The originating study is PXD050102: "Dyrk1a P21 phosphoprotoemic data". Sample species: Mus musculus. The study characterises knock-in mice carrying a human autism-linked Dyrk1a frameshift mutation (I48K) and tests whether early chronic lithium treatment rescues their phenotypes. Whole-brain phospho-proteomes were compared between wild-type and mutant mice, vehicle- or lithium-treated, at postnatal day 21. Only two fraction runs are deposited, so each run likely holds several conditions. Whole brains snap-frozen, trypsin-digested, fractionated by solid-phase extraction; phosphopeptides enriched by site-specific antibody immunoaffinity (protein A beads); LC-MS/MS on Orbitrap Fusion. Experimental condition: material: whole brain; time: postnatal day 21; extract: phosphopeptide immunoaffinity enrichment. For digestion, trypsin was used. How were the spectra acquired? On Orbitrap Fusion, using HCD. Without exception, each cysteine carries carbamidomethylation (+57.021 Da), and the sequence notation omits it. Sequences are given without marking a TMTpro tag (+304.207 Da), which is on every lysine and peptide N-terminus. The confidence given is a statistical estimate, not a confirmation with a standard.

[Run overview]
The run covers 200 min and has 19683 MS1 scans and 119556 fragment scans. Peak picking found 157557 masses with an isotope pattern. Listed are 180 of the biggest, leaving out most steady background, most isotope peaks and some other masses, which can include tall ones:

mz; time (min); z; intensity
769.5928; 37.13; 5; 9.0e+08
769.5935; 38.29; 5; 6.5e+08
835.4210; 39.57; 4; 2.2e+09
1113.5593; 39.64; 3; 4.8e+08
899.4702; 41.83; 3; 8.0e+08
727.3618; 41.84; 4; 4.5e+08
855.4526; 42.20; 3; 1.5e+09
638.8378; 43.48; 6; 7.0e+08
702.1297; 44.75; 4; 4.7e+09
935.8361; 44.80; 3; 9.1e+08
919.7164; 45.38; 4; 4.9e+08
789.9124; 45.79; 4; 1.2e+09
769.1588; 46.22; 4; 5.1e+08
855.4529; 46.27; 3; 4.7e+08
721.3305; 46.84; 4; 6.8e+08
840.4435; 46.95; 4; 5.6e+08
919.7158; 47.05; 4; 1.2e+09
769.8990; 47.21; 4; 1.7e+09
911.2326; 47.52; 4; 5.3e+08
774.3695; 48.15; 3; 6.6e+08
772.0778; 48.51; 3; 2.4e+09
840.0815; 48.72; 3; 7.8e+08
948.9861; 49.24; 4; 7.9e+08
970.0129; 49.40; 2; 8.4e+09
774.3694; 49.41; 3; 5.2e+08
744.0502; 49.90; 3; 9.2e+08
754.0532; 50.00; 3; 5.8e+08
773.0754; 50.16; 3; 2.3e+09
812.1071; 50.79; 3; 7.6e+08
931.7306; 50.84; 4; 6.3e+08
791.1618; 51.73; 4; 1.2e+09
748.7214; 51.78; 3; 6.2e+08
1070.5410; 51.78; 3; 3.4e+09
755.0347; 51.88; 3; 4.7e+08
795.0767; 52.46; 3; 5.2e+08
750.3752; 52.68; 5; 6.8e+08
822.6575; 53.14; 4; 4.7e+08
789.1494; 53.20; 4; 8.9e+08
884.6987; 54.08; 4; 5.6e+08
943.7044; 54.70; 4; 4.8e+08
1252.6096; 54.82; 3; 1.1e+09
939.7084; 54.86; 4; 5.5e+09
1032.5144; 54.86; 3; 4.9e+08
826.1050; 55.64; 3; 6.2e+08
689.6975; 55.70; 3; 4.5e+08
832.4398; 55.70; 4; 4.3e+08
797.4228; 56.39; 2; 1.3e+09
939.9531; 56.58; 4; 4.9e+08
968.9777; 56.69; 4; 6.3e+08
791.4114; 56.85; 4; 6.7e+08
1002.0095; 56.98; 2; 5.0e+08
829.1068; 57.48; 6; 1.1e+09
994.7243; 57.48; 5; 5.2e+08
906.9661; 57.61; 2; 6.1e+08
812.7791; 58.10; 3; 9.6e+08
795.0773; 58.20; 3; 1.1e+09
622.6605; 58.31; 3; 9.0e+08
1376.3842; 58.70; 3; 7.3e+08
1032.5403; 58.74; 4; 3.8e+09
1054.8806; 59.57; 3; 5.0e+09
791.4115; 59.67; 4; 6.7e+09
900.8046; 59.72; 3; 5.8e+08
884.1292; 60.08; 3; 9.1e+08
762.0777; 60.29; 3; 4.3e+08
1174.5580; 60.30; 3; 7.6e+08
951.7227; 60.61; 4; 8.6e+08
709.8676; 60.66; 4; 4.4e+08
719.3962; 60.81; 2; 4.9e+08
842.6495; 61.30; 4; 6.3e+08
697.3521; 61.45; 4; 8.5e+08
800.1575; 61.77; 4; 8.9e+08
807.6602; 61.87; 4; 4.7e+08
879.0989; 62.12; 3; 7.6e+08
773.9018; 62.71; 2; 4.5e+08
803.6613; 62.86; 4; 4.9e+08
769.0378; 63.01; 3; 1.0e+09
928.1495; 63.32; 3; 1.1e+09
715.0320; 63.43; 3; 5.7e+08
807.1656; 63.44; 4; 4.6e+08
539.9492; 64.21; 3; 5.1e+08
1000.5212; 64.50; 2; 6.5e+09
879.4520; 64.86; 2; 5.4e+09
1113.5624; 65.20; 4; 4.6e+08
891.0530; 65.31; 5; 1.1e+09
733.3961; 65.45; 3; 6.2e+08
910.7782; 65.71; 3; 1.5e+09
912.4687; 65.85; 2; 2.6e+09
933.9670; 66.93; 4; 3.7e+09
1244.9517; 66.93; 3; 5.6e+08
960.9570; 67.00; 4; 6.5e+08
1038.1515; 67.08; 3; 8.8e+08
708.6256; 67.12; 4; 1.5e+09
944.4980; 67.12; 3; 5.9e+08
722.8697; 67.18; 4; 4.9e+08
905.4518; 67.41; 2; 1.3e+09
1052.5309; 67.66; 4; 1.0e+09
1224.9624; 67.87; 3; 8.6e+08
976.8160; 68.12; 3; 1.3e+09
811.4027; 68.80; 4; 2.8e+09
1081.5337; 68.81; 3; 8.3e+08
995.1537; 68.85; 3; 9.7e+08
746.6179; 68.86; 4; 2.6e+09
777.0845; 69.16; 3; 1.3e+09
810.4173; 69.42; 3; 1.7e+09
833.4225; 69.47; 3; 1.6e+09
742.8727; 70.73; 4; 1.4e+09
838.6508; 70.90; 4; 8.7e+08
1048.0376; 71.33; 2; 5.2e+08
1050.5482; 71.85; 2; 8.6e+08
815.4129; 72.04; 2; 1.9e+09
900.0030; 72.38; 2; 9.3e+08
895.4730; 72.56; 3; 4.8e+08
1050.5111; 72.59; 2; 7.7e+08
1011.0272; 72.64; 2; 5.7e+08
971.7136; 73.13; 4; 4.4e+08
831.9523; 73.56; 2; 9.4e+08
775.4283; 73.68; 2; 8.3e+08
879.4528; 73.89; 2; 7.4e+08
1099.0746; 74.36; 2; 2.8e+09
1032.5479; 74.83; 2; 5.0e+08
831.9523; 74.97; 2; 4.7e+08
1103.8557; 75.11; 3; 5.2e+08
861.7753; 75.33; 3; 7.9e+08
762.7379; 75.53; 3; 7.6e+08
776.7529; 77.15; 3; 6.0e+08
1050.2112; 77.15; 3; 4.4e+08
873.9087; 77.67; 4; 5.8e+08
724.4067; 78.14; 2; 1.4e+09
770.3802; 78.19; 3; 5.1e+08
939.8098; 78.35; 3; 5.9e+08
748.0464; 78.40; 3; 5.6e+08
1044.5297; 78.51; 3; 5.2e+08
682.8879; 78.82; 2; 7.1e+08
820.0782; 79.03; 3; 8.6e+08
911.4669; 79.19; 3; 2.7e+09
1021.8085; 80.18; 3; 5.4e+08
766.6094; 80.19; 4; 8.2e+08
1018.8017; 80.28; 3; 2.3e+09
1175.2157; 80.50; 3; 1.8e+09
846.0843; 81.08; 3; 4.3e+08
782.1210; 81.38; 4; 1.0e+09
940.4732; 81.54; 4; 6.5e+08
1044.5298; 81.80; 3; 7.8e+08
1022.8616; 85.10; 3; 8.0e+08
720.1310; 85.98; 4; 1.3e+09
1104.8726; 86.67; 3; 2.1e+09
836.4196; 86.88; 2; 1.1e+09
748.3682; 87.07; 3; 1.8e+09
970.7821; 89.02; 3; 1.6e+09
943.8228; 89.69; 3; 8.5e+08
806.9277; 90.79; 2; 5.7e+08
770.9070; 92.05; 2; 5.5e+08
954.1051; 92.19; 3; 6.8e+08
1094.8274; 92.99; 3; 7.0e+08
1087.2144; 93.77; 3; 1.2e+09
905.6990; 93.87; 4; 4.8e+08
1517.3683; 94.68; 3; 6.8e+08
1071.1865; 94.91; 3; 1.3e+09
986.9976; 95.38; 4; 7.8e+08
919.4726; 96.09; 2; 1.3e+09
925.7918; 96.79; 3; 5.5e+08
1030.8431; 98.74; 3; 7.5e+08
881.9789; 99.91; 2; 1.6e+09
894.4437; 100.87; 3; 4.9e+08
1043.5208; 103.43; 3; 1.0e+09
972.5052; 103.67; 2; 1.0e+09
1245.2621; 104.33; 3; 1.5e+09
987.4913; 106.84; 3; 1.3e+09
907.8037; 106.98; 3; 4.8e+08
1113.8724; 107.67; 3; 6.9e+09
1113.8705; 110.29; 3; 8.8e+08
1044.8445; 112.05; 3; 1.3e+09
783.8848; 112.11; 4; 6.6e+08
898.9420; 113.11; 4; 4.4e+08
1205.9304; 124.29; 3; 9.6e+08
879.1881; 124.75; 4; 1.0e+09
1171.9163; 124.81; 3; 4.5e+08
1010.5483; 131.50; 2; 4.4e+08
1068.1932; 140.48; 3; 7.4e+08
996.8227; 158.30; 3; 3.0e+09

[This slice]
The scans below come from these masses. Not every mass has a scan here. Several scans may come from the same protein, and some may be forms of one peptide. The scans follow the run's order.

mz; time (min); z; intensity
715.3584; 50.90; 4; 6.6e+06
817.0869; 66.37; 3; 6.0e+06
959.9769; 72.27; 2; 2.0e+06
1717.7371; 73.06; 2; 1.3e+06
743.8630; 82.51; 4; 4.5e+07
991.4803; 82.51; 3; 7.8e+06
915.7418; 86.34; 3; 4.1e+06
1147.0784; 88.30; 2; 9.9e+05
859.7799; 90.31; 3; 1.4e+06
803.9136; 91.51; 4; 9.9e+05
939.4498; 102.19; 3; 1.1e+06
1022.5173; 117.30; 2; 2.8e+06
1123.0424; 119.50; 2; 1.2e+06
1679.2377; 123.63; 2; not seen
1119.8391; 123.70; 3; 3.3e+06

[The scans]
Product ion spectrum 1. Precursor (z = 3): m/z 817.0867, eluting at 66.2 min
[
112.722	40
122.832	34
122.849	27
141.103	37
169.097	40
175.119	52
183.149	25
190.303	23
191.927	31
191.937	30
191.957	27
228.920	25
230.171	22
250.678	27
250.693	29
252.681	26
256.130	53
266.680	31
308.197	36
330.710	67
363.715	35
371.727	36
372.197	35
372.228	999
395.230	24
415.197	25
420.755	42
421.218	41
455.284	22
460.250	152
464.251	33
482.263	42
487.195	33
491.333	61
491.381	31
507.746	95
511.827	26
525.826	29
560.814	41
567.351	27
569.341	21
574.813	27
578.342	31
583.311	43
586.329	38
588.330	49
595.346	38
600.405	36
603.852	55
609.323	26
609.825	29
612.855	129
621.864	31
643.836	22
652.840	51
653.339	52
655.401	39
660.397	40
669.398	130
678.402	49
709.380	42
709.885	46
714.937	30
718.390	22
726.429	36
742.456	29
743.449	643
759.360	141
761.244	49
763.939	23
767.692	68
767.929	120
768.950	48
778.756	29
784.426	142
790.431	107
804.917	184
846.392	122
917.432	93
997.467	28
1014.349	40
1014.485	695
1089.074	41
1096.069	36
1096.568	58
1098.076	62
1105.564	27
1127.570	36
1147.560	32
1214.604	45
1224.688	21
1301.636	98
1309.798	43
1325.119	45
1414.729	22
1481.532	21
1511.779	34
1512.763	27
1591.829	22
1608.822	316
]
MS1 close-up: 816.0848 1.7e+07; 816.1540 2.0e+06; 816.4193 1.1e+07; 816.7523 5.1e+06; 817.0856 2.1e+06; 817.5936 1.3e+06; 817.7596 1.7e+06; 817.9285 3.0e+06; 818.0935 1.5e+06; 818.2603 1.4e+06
Top candidate: RAQT[+79.9663]PPISSLPASPSDEVGR (confidence 0.99)
Protein: HECT-type E3 ubiquitin transferase (Herc1, E9PZP8)
Peak assignments:
175.119 y1 +R
460.250 y4 +EVG
759.360 y7 +PSD
846.392 y8 +S
917.432 y9 +A
1014.485 y10 +P
507.746 y10(2+)
1127.570 y11 +L
1214.604 y12 +S
1301.636 y13 +S
1414.729 y14 +I
1511.779 y15 +P
1608.822 y16 +P
804.917 y16(2+)
266.680 b2(2+) +RA
330.710 b3(2+) +Q
421.218 b4(2+) +T[+79.9663]
574.813 b7(2+) +PPI
718.390 b10(2+) +SSL
997.467 y10-17
743.449 b4-98
372.228 b4-98(2+)
420.755 b5-98(2+)
525.826 b7-98(2+)
569.341 b8-98(2+)
609.323 b8-18(2+)
1224.688 b9-98
612.855 b9-98(2+)
652.840 b9-18(2+)
653.339 b9-17(2+)
669.398 b10-98(2+)
709.380 b10-18(2+)
1089.074 b19-98(2+)
784.426 precursor-98(3+)
141.103 internal PA-28
169.097 internal PA
256.130 internal PAS
308.197 internal PPI
395.230 internal PPIS
482.263 internal PPISS
595.346 internal PPISSL
609.825 b8-18(2+) iso1
709.885 b10-18(2+) iso1

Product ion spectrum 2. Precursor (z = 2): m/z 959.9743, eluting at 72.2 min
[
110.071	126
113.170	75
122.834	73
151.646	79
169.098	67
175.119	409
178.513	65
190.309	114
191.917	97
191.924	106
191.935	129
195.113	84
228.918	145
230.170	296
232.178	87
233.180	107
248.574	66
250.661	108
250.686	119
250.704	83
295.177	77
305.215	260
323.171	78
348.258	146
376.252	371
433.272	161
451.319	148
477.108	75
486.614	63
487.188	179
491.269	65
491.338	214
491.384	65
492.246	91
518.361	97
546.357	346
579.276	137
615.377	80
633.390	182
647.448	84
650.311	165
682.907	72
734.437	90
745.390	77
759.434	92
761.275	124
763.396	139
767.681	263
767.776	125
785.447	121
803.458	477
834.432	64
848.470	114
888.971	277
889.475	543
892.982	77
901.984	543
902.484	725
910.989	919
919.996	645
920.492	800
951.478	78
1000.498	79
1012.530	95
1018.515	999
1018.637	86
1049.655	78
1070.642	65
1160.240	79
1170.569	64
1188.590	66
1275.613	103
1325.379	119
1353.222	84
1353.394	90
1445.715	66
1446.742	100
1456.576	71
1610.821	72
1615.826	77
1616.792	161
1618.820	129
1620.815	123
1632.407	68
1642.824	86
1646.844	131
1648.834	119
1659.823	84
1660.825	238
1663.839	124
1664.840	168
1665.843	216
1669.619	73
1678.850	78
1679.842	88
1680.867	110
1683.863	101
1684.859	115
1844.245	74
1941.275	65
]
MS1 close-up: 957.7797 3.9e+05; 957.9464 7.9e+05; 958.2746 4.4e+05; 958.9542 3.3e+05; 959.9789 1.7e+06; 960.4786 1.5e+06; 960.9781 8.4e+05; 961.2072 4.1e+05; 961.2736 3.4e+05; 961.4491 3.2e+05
Top candidate: AGLSTS[+79.9663]PSAIASTSER (confidence 0.98)
Protein: HECT-type E3 ubiquitin transferase (Herc1, E9PZP8)
Peak assignments:
175.119 y1 +R
492.246 y4 +TSE
579.276 y5 +S
650.311 y6 +A
763.396 y7 +I
834.432 y8 +A
1018.515 y10 +PS
376.252 b1 +A
433.272 b2 +G
546.357 b3 +L
633.390 b4 +S
734.437 b5 +T
745.390 y7-18
1000.498 y10-18
1188.590 y12-98
1275.613 y13-98
1445.715 y15-98
615.377 b4-18
803.458 b6-98
1646.844 b15-98
348.258 a1
518.361 a3
910.989 precursor-98(2+)
305.215 cleaved tag

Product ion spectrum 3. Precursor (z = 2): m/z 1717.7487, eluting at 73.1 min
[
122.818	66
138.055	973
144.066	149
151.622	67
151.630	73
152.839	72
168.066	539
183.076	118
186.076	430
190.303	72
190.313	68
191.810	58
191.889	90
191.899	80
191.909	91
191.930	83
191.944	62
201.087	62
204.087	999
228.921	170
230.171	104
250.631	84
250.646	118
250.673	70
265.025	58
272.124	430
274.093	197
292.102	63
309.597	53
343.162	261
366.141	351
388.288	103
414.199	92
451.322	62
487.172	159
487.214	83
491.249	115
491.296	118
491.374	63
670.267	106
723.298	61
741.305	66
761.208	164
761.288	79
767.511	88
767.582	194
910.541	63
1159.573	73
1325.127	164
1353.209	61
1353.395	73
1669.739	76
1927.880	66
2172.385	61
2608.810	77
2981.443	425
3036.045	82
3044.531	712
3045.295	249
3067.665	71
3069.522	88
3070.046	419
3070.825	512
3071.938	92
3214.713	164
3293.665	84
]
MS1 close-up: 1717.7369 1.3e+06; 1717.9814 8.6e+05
Top candidate: none found

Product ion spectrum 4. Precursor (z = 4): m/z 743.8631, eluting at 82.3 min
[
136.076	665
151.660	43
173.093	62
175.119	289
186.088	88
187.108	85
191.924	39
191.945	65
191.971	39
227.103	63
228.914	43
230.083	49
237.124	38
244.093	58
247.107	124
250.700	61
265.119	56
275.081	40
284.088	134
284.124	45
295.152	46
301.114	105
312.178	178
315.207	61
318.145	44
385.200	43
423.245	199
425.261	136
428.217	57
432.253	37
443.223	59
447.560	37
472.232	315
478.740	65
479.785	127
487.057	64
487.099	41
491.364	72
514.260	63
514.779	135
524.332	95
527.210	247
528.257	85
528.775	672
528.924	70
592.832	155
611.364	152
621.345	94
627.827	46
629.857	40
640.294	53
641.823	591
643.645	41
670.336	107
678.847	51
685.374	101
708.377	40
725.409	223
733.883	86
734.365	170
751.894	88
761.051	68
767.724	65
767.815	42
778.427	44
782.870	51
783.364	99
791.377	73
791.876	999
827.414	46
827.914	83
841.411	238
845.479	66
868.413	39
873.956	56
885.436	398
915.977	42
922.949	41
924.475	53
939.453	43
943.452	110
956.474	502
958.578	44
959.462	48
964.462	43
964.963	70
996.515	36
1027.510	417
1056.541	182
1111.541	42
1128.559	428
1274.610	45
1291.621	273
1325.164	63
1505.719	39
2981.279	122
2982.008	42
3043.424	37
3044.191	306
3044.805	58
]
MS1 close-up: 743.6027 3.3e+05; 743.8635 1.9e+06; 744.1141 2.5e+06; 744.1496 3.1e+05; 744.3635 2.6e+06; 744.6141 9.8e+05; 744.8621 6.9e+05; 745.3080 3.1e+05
Top candidate: RVS[+79.9663]TDLPEGQDVYTAACNSVIHR (confidence 0.95)
Protein: HECT-type E3 ubiquitin transferase (Herc1, E9PZP8)
Peak assignments:
175.119 y1 +R
312.178 y2 +H
425.261 y3 +I
524.332 y4 +V
611.364 y5 +S
725.409 y6 +N
885.436 y7 +C
443.223 y7(2+)
956.474 y8 +A
478.740 y8(2+)
1027.510 y9 +A
514.260 y9(2+)
1128.559 y10 +T
1291.621 y11 +Y
1505.719 y13 +DV
943.452 b5
472.232 b5(2+)
1056.541 b6 +L
528.775 b6(2+)
641.823 b8(2+) +PE
670.336 b9(2+) +G
734.365 b10(2+) +Q
791.876 b11(2+) +D
841.411 b12(2+) +V
922.949 b13(2+) +Y
295.152 y2-17
708.377 y6-17
868.413 y7-17
939.453 y8-17
1111.541 y10-17
315.207 b3-98(2+)
845.479 b5-98
423.245 b5-98(2+)
479.785 b6-98(2+)
592.832 b8-98(2+)
621.345 b9-98(2+)
685.374 b10-98(2+)
782.870 b11-18(2+)
783.364 b11-17(2+)
873.956 b13-98(2+)
924.475 b14-98(2+)
964.462 b14-18(2+)
173.093 internal TA
186.088 internal GQ
187.108 internal SV
227.103 internal PE
237.124 internal YT-28
244.093 internal QD
247.107 internal YT-18
265.119 internal YT
275.081 internal CN
284.124 internal PEG
301.114 internal GQD
527.210 internal PEGQD
136.076 immonium Y
964.963 b14-18(2+) iso1

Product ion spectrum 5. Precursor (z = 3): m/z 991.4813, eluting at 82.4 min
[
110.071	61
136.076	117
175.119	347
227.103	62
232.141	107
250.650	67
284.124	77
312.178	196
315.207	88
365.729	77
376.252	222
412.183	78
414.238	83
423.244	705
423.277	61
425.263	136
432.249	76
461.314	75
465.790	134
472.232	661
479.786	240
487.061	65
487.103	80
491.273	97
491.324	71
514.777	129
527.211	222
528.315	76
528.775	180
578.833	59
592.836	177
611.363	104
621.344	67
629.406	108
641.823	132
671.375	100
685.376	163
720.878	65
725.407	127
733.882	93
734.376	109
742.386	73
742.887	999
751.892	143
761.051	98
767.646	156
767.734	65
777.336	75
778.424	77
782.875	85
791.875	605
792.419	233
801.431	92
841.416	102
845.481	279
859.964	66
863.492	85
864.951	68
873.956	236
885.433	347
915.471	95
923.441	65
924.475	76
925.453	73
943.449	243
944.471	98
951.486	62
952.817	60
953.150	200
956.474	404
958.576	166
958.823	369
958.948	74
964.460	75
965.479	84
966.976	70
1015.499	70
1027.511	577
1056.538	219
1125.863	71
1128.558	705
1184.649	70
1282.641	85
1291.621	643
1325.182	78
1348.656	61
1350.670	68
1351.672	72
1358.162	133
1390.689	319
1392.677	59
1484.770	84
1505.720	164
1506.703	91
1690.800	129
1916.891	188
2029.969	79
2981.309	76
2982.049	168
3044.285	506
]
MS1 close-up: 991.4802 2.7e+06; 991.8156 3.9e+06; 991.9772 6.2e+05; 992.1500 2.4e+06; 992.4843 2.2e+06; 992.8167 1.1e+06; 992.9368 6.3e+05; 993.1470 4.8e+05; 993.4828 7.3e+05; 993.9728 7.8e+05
Same neutral mass as scan 4, in a different charge state and at about the same time. Recurring here: scan 4's y5, y6, y7, y8, y9, y10, y11 and y13.
Top candidate: RVS[+79.9663]TDLPEGQDVYTAACNSVIHR (confidence 0.98)
Protein: HECT-type E3 ubiquitin transferase (Herc1, E9PZP8)
Peak assignments:
175.119 y1 +R
312.178 y2 +H
425.263 y3 +I
611.363 y5 +SV
725.407 y6 +N
885.433 y7 +C
956.474 y8 +A
1027.511 y9 +A
1128.558 y10 +T
1291.621 y11 +Y
1390.689 y12 +V
1505.720 y13 +D
1690.800 y15 +GQ
1916.891 y17 +PE
958.948 y17(2+)
2029.969 y18 +L
1015.499 y18(2+)
461.314 b1 +R
943.449 b5
472.232 b5(2+)
1056.538 b6 +L
528.775 b6(2+)
1282.641 b8 +PE
641.823 b8(2+)
791.875 b11(2+) +GQD
841.416 b12(2+) +V
629.406 b3-98
315.207 b3-98(2+)
365.729 b4-98(2+)
845.481 b5-98
925.453 b5-18
423.244 b5-98(2+)
479.786 b6-98(2+)
528.315 b7-98(2+)
1184.649 b8-98
592.836 b8-98(2+)
621.344 b9-98(2+)
685.376 b10-98(2+)
1484.770 b11-98
742.887 b11-98(2+)
782.875 b11-18(2+)
792.419 b12-98(2+)
873.956 b13-98(2+)
924.475 b14-98(2+)
964.460 b14-18(2+)
1350.670 b22-98(2+)
958.823 precursor-98(3+)
227.103 internal PE
284.124 internal PEG
412.183 internal PEGQ
414.238 internal NSVI
527.211 internal PEGQD
110.071 immonium H
136.076 immonium Y

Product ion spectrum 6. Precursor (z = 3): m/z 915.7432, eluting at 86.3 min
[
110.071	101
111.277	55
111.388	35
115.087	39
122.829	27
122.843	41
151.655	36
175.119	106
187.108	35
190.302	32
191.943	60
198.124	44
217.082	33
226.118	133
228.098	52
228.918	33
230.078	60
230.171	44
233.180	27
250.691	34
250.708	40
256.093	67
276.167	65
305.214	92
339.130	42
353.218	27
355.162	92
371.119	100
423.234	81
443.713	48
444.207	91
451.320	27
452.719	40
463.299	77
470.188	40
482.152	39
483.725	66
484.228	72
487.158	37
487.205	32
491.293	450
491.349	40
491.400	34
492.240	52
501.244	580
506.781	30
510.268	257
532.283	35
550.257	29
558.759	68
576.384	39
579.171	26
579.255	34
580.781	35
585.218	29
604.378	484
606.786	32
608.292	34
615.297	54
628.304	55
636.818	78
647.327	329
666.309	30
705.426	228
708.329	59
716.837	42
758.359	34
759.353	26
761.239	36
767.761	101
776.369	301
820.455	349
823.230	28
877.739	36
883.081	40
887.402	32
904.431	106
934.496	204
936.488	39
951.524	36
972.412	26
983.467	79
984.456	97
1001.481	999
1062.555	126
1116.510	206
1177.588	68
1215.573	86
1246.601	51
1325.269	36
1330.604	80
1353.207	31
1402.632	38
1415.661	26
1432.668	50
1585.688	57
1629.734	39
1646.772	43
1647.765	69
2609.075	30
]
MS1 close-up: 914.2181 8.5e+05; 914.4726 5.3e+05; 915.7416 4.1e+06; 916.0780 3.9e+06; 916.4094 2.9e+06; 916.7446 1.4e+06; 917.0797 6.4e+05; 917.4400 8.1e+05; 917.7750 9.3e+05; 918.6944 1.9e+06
Top candidate: WITDNQDS[+79.9663]ADVDPQEHSFTR (confidence 0.99)
Protein: HECT-type E3 ubiquitin transferase (Herc1, E9PZP8)
Peak assignments:
175.119 y1 +R
276.167 y2 +T
423.234 y3 +F
510.268 y4 +S
647.327 y5 +H
776.369 y6 +E
904.431 y7 +Q
452.719 y7(2+)
1001.481 y8 +P
501.244 y8(2+)
1116.510 y9 +D
558.759 y9(2+)
1215.573 y10 +V
608.292 y10(2+)
1330.604 y11 +D
491.293 b1 +W
604.378 b2 +I
705.426 b3 +T
820.455 b4 +D
934.496 b5 +N
1062.555 b6 +Q
1177.588 b7 +D
758.359 y6-18
887.402 y7-17
443.713 y7-18(2+)
444.207 y7-17(2+)
983.467 y8-18
984.456 y8-17
492.240 y8-18(2+)
1585.688 y14-98
1246.601 b8-98
1432.668 b10-98
1646.772 b12-98
463.299 a1
576.384 a2
883.081 precursor-98(3+)
198.124 internal PQ-28
217.082 internal TD
226.118 internal PQ
230.078 internal DN
355.162 internal PQE
470.188 internal DPQE
579.255 internal PQEHS
110.071 immonium H
305.214 cleaved tag
1647.765 b12-98 iso1

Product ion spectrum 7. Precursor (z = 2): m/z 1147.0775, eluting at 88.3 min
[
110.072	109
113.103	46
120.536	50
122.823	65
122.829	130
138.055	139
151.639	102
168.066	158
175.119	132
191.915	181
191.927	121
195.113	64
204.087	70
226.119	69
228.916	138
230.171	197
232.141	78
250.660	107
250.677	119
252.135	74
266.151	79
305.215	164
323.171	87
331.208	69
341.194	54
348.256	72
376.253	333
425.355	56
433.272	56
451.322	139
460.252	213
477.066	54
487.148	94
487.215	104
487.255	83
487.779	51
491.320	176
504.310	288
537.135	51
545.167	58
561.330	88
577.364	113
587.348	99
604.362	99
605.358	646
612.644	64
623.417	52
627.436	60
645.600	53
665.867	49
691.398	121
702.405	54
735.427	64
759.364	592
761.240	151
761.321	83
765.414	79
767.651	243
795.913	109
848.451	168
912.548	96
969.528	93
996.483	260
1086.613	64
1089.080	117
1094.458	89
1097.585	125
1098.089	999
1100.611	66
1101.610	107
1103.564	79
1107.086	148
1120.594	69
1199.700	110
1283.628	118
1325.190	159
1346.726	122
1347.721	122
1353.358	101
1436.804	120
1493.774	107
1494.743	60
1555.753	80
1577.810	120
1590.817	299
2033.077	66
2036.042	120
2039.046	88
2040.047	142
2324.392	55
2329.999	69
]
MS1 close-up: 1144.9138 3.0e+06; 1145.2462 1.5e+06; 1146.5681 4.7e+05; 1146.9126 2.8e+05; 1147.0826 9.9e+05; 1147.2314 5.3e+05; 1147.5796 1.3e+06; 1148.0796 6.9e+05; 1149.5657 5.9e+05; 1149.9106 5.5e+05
Against scan 1, this peptide measures about 156.10 Da lighter. Recurring here: that scan's y1, y4 and y7.
Top candidate: AQTPPISSLPAS[+79.9663]PSDEVGR (confidence 0.99)
Protein: HECT-type E3 ubiquitin transferase (Herc1, E9PZP8)
Peak assignments:
175.119 y1 +R
232.141 y2 +G
331.208 y3 +V
460.252 y4 +E
759.364 y7 +PSD
1094.458 y10 +PAS[+79.9663]
376.253 b1 +A
504.310 b2 +Q
605.358 b3 +T
702.405 b4 +P
912.548 b6 +PI
1086.613 b8 +SS
1199.700 b9 +L
996.483 y10-98
1283.628 y13-98
1493.774 y15-98
1590.817 y16-98
795.913 y16-98(2+)
587.348 b3-18
1436.804 b12-98
348.256 a1
577.364 a3
1098.089 precursor-98(2+)
195.113 internal PP
305.215 cleaved tag

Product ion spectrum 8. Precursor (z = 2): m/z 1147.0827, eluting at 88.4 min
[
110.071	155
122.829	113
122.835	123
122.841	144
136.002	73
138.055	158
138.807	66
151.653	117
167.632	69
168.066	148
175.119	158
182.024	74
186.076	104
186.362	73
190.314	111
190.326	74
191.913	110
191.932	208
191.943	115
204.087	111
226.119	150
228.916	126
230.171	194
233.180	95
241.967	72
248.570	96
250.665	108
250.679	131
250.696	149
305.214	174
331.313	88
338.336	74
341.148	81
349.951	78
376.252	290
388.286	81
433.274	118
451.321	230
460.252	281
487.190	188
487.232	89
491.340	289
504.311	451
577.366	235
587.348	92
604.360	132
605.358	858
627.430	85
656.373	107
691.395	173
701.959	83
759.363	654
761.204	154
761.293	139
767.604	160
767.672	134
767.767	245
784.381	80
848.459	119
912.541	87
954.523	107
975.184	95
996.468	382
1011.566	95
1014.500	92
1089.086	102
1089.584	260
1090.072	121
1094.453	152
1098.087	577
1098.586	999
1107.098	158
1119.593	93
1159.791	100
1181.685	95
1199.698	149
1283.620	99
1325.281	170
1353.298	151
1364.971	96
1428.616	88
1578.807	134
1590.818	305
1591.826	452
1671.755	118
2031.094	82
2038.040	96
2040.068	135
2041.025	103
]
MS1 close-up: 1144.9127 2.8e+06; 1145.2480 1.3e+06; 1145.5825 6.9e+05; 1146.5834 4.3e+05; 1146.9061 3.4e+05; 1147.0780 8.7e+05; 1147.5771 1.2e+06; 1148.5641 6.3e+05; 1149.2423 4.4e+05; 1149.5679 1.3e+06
The same precursor as scan 7 and at about the same time. Shared peaks include scan 7's b2, b3, b6, b9, y1, y4, y7 and y10.
Top candidate: AQTPPISSLPAS[+79.9663]PSDEVGR (confidence 0.90)
Protein: HECT-type E3 ubiquitin transferase (Herc1, E9PZP8)
Peak assignments:
175.119 y1 +R
460.252 y4 +EVG
759.363 y7 +PSD
1094.453 y10 +PAS[+79.9663]
376.252 b1 +A
504.311 b2 +Q
605.358 b3 +T
912.541 b6 +PPI
1199.698 b9 +SSL
996.468 y10-98
1283.620 y13-98
1590.818 y16-98
1671.755 y16-17
587.348 b3-18
1181.685 b9-18
577.366 a3
1098.087 precursor-98(2+)
305.214 cleaved tag
1098.586 precursor-98(2+) iso1
1591.826 y16-98 iso1

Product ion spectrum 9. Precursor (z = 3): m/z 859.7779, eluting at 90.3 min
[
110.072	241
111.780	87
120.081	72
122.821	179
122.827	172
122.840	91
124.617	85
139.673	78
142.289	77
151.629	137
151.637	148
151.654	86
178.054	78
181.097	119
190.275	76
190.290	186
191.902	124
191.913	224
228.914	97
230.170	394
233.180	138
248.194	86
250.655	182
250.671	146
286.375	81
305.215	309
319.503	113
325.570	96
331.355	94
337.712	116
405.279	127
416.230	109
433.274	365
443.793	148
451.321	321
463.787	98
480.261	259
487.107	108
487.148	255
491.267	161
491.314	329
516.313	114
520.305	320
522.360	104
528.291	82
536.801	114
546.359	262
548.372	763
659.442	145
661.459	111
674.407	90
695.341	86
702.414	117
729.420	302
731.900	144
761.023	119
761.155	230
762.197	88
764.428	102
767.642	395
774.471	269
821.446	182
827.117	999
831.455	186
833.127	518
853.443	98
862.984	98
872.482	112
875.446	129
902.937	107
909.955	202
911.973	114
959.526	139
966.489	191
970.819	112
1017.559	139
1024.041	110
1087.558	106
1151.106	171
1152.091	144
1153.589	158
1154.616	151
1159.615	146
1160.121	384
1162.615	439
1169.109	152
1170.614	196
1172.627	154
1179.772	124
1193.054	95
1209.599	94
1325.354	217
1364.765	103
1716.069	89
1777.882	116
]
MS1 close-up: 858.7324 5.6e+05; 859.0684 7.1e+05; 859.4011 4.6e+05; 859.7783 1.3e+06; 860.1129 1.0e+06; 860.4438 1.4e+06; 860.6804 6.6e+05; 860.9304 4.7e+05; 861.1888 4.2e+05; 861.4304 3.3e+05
Top candidate: QLLDNEGFEQDRS[+79.9663]LPK (confidence 0.99)
Protein: TBC1 domain family member 9 (Tbc1d9, Q3UYK3)
Peak assignments:
451.321 y1 +K
548.372 y2 +P
661.459 y3 +L
433.274 b1 +Q
546.359 b2 +L
659.442 b3 +L
774.471 b4 +D
1017.559 b6 +NE
875.446 b12(2+)
443.793 y5-98(2+)
731.900 y10-98(2+)
853.443 y12-98(2+)
1024.041 y15-98(2+)
909.955 b13-98(2+)
966.489 b14-98(2+)
405.279 a1
827.117 precursor-98(3+)
120.081 immonium F
305.215 cleaved tag

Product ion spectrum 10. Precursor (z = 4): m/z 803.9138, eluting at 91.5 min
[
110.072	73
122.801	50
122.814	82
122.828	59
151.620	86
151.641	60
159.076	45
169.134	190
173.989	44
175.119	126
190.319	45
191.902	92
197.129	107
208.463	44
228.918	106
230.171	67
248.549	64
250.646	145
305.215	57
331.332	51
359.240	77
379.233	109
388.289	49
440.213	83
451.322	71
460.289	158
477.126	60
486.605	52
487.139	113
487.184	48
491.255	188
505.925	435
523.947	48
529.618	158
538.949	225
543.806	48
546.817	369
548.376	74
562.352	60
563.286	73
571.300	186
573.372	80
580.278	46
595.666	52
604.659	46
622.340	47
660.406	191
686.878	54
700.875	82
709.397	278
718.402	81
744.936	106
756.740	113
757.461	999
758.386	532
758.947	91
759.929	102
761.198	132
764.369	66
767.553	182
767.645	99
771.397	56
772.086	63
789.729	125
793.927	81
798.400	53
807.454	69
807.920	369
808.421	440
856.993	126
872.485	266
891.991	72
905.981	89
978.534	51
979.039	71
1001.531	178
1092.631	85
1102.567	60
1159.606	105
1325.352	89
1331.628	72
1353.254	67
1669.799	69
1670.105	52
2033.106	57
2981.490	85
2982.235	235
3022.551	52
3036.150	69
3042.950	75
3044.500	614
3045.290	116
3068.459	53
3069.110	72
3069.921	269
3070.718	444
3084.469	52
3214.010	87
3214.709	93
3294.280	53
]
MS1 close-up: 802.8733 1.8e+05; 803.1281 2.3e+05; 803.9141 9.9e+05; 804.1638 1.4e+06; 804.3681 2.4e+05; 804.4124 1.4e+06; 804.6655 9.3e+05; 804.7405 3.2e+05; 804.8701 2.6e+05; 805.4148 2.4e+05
Top candidate: LGSPARHS[+79.9663]PLDVPVAGDGTEDPSLTALR (confidence 0.95)
Protein: Palmdelphin (Palmd, Q9JHU2)
Peak assignments:
175.119 y1 +R
359.240 y3 +AL
460.289 y4 +T
573.372 y5 +L
660.406 y6 +S
757.461 y7 +P
379.233 y7(2+)
872.485 y8 +D
1001.531 y9 +E
1102.567 y10 +T
1159.606 y11 +G
562.352 b3 +LGS
700.875 b10(2+)
758.386 b11(2+) +D
505.925 b11(3+)
807.920 b12(2+) +V
538.949 b12(3+)
571.300 b13(3+) +P
905.981 b14(2+) +V
1092.631 b8-98
546.817 b8-98(2+)
709.397 b11-98(2+)
807.454 b13-98(2+)
856.993 b14-98(2+)
978.534 b17-98(2+)
159.076 internal GT
169.134 internal VP-28
197.129 internal VP
440.213 internal PVAGD
110.072 immonium H
305.215 cleaved tag
808.421 b12(2+) iso1
979.039 b17-98(2+) iso1

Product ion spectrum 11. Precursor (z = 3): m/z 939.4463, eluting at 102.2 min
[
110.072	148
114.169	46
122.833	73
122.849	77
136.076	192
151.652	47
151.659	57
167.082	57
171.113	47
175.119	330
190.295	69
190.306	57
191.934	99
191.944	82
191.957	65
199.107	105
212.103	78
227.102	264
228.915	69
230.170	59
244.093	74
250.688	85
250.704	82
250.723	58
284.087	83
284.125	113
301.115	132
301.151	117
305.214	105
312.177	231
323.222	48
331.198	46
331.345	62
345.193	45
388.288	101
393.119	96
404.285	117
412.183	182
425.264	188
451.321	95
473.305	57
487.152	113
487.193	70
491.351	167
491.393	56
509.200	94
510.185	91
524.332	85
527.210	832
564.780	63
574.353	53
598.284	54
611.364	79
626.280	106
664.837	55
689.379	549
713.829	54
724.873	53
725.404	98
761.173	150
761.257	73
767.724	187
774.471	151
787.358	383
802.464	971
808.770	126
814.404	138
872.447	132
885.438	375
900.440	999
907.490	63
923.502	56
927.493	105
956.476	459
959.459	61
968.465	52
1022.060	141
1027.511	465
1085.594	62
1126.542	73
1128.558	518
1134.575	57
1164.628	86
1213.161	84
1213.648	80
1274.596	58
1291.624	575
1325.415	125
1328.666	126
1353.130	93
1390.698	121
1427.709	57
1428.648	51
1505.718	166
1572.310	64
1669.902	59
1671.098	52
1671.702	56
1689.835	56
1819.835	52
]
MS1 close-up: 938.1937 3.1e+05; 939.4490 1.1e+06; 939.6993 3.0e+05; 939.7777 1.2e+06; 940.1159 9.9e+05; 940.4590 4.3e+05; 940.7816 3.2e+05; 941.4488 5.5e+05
Against scan 5, this peptide measures about 156.11 Da lighter. The peaks in common include scan 5's y6, y7, y8, y9, y10, y11, y12 and y13. Moved by the same mass: that scan's b5 to 787.358 (b4 here), b6 to 900.440 (b5 here), b8 to 1126.542 (b7 here).
Top candidate: VS[+79.9663]TDLPEGQDVYTAACNSVIHR (confidence 0.80) or VST[+79.9663]DLPEGQDVYTAACNSVIHR (confidence 0.15)
The site of the modification is ambiguous.
Protein: HECT-type E3 ubiquitin transferase (Herc1, E9PZP8)
Peak assignments (first sequence):
175.119 y1 +R
312.177 y2 +H
425.264 y3 +I
524.332 y4 +V
611.364 y5 +S
725.404 y6 +N
885.438 y7 +C
956.476 y8 +A
1027.511 y9 +A
1128.558 y10 +T
564.780 y10(2+)
1291.624 y11 +Y
1390.698 y12 +V
1505.718 y13 +D
1819.835 y16 +EGQ
404.285 b1 +V
787.358 b4 +S[+79.9663]TD
900.440 b5 +L
1126.542 b7 +PE
1274.596 y11-17
473.305 b2-98
574.353 b3-98
689.379 b4-98
802.464 b5-98
1085.594 b8-98
1213.648 b9-98
1328.666 b10-98
872.447 a5
199.107 internal PE-28
227.102 internal PE
244.093 internal QD
284.125 internal PEG
301.115 internal GQD
301.151 internal NSV
412.183 internal PEGQ
527.210 internal PEGQD
626.280 internal PEGQDV
110.072 immonium H
136.076 immonium Y
305.214 cleaved tag

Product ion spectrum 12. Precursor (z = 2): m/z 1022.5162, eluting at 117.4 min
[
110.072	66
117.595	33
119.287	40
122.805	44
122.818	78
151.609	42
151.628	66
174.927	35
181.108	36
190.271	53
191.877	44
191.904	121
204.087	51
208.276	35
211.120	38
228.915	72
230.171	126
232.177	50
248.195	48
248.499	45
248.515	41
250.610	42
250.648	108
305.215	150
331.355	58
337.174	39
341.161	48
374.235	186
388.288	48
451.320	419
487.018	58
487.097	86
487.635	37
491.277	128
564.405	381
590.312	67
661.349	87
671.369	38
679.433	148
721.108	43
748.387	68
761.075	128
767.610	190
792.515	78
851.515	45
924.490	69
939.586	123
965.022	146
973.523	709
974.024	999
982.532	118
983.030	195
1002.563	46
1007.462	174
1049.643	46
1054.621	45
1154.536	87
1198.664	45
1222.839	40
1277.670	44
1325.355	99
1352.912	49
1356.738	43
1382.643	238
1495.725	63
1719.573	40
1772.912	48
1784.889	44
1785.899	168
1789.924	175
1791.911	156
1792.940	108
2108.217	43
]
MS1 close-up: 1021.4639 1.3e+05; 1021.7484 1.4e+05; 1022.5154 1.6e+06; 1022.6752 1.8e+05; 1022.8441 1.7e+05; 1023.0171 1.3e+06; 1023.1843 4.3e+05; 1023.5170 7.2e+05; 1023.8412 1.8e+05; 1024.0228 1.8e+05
Top candidate: S[+79.9663]SEASSGDFLDLK (confidence 0.95)
Protein: Jupiter microtubule associated homolog 1 (Jpt1, P97825)
Peak assignments:
451.320 y1 +K
564.405 y2 +L
679.433 y3 +D
792.515 y4 +L
939.586 y5 +F
1054.621 y6 +D
1198.664 y8 +SG
1356.738 y10 +AS
590.312 b3-98
661.349 b4-98
748.387 b5-98
1007.462 b8-98
1154.536 b9-98
1382.643 b11-98
1495.725 b12-98
973.523 precursor-98(2+)
305.215 cleaved tag
974.024 precursor-98(2+) iso1

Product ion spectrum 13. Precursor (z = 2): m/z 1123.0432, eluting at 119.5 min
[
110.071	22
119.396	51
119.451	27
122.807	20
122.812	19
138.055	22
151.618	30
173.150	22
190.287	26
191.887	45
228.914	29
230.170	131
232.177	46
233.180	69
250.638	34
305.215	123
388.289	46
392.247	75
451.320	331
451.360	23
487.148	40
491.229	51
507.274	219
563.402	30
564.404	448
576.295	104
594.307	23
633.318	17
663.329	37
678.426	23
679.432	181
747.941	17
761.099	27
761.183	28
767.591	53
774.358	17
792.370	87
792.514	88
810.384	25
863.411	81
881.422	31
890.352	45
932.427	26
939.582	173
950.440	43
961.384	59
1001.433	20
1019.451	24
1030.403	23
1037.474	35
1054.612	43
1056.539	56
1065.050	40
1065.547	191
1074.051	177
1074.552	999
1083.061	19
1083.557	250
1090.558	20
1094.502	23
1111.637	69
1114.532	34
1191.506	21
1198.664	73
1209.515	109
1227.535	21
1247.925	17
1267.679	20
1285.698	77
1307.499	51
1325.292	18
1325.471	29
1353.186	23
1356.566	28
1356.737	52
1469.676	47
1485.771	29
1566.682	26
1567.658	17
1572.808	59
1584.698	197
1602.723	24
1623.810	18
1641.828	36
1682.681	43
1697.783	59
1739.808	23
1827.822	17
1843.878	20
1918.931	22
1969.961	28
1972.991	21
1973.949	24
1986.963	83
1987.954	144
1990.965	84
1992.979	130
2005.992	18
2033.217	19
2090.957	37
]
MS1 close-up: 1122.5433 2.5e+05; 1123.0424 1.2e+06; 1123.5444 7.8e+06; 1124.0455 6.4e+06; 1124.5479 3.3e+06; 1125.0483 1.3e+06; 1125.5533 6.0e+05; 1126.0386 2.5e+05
Compared with scan 12, the neutral mass is about 201.05 Da heavier. The peaks in common include scan 12's y1, y2, y3, y4, y5, y6, y8 and y10.
Top candidate: SNS[+79.9663]SEASSGDFLDLK (confidence 0.65) or SNSS[+79.9663]EASSGDFLDLK (confidence 0.35)
The site of the modification is ambiguous.
Protein: Jupiter microtubule associated homolog 1 (Jpt1, P97825)
Peak assignments (first sequence):
451.320 y1 +K
564.404 y2 +L
679.432 y3 +D
792.514 y4 +L
939.582 y5 +F
1054.612 y6 +D
1111.637 y7 +G
1198.664 y8 +S
1285.698 y9 +S
1356.737 y10 +A
1485.771 y11 +E
1572.808 y12 +S
1739.808 y13 +S[+79.9663]
392.247 b1 +S
1267.679 y9-18
1641.828 y13-98
1030.403 b7-17
1074.051 precursor-98(2+)
1114.532 precursor-17(2+)
305.215 cleaved tag

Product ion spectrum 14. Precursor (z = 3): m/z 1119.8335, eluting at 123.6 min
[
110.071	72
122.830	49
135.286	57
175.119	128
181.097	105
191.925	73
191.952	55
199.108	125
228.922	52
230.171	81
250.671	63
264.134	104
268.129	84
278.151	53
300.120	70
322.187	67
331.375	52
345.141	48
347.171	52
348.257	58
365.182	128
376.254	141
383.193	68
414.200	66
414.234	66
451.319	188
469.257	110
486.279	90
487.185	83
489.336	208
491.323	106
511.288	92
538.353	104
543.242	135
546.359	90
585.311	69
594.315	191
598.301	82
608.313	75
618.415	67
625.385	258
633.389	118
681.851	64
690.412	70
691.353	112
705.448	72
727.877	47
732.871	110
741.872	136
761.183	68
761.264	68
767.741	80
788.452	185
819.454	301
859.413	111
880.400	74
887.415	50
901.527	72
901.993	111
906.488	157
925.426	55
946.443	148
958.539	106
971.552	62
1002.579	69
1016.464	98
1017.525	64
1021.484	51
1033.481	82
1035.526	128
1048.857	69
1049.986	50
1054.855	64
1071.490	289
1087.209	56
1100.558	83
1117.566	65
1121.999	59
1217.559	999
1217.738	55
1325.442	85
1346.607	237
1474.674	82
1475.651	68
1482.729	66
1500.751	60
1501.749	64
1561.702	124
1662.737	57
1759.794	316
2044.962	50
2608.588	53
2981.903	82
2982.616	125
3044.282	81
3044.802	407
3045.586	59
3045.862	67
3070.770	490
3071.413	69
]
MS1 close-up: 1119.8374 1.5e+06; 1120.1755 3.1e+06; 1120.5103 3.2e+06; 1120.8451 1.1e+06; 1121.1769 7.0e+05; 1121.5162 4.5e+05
Top candidate: AIGSGESET[+79.9663]PPSTPTSQEPSSSGGFEFFR (confidence 0.90)
Protein: Guanine nucleotide exchange factor subunit RIC1 (Ric1, Q69ZJ7)
Peak assignments:
175.119 y1 +R
322.187 y2 +F
469.257 y3 +F
598.301 y4 +E
859.413 y7 +GGF
946.443 y8 +S
1033.481 y9 +S
1217.559 y11 +PS
1346.607 y12 +E
1474.674 y13 +Q
1561.702 y14 +S
1662.737 y15 +T
1759.794 y16 +P
880.400 y16(2+)
1071.490 y20(2+)
376.254 b1 +A
489.336 b2 +I
546.359 b3 +G
633.389 b4 +S
690.412 b5 +G
819.454 b6 +E
906.488 b7 +S
1035.526 b8 +E
1017.525 b8-18
1500.751 b13-98
348.257 a1
345.141 internal SQE
383.193 internal PPST
414.200 internal PTSQ
543.242 internal PTSQE
1501.749 b13-98 iso1

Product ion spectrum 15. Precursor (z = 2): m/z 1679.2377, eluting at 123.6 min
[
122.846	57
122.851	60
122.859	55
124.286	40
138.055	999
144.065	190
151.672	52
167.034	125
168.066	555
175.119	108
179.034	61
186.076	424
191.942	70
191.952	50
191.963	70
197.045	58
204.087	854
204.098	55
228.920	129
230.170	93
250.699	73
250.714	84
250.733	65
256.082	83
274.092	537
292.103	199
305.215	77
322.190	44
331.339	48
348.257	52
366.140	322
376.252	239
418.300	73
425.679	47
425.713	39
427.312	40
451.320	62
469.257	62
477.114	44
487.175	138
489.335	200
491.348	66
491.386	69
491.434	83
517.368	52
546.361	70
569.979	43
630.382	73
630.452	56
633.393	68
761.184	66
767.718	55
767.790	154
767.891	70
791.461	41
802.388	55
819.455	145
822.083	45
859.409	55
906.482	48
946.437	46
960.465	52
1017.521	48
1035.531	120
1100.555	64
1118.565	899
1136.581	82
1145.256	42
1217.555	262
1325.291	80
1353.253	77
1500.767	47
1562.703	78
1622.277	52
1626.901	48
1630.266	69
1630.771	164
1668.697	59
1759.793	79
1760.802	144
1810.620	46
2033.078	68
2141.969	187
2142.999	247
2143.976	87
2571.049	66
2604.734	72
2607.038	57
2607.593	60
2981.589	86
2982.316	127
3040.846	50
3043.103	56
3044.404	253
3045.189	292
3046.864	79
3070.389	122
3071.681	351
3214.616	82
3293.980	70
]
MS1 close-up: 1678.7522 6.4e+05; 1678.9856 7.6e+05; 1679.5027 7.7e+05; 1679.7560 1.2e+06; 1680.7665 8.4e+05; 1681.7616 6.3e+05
Top candidate: AIGSGESET[+79.9663]PPSTPTSQEPSSSGGFEFFR (confidence 0.45) or AIGSGESETPPST[+79.9663]PTSQEPSSSGGFEFFR (confidence 0.25) or AIGSGESETPPS[+79.9663]TPTSQEPSSSGGFEFFR (confidence 0.15)
The site of the modification is ambiguous.
Protein: Guanine nucleotide exchange factor subunit RIC1 (Ric1, Q69ZJ7)
Peak assignments (first sequence):
175.119 y1 +R
322.190 y2 +F
469.257 y3 +F
802.388 y6 +GFE
859.409 y7 +G
946.437 y8 +S
1217.555 y11 +PSS
1759.793 y16
2141.969 y20
2982.316 y28
376.252 b1 +A
489.335 b2 +I
546.361 b3 +G
633.393 b4 +S
819.455 b6 +GE
906.482 b7 +S
1035.531 b8 +E
1017.521 b8-18
1118.565 b9-98
1500.767 b13-98
348.257 a1
791.461 a6
1630.266 precursor-98(2+)
305.215 cleaved tag
1630.771 precursor-98(2+) iso1
1760.802 y16 iso1

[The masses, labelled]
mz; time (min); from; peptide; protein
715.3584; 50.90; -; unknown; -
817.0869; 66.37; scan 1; RAQT[+79.9663]PPISSLPASPSDEVGR; Herc1
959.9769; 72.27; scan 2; AGLSTS[+79.9663]PSAIASTSER; Herc1
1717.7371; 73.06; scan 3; unknown; -
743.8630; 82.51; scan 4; RVS[+79.9663]TDLPEGQDVYTAACNSVIHR; Herc1
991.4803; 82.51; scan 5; RVS[+79.9663]TDLPEGQDVYTAACNSVIHR; Herc1
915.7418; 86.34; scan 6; WITDNQDS[+79.9663]ADVDPQEHSFTR; Herc1
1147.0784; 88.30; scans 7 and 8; AQTPPISSLPAS[+79.9663]PSDEVGR; Herc1
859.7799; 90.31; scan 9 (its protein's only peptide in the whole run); QLLDNEGFEQDRS[+79.9663]LPK; Tbc1d9 (rests on one peptide)
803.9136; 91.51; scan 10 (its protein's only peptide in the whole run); LGSPARHS[+79.9663]PLDVPVAGDGTEDPSLTALR; Palmd (rests on one peptide)
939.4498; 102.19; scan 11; VS[+79.9663]TDLPEGQDVYTAACNSVIHR (site uncertain); Herc1
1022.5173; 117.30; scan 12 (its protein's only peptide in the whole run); S[+79.9663]SEASSGDFLDLK; Jpt1 (rests on one peptide)
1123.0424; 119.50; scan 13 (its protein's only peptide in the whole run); SNS[+79.9663]SEASSGDFLDLK (site uncertain); Jpt1 (rests on one peptide)
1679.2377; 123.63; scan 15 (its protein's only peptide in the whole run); AIGSGESET[+79.9663]PPSTPTSQEPSSSGGFEFFR (site uncertain); Ric1 (rests on one peptide)
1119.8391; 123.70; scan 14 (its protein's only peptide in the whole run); AIGSGESET[+79.9663]PPSTPTSQEPSSSGGFEFFR; Ric1 (rests on one peptide)

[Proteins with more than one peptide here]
- Scans 1, 2, 4, 5, 6, 7, 8 and 11: 6 peptides of HECT-type E3 ubiquitin transferase (Herc1, E9PZP8). These scans cover residues 1326-1345, 1426-1448, 2696-2715 and 3231-3246 of its 4859 residues.
- Scans 12 and 13: 2 peptides of Jupiter microtubule associated homolog 1 (Jpt1, P97825). These scans cover residues 85-99 of its 154 residues.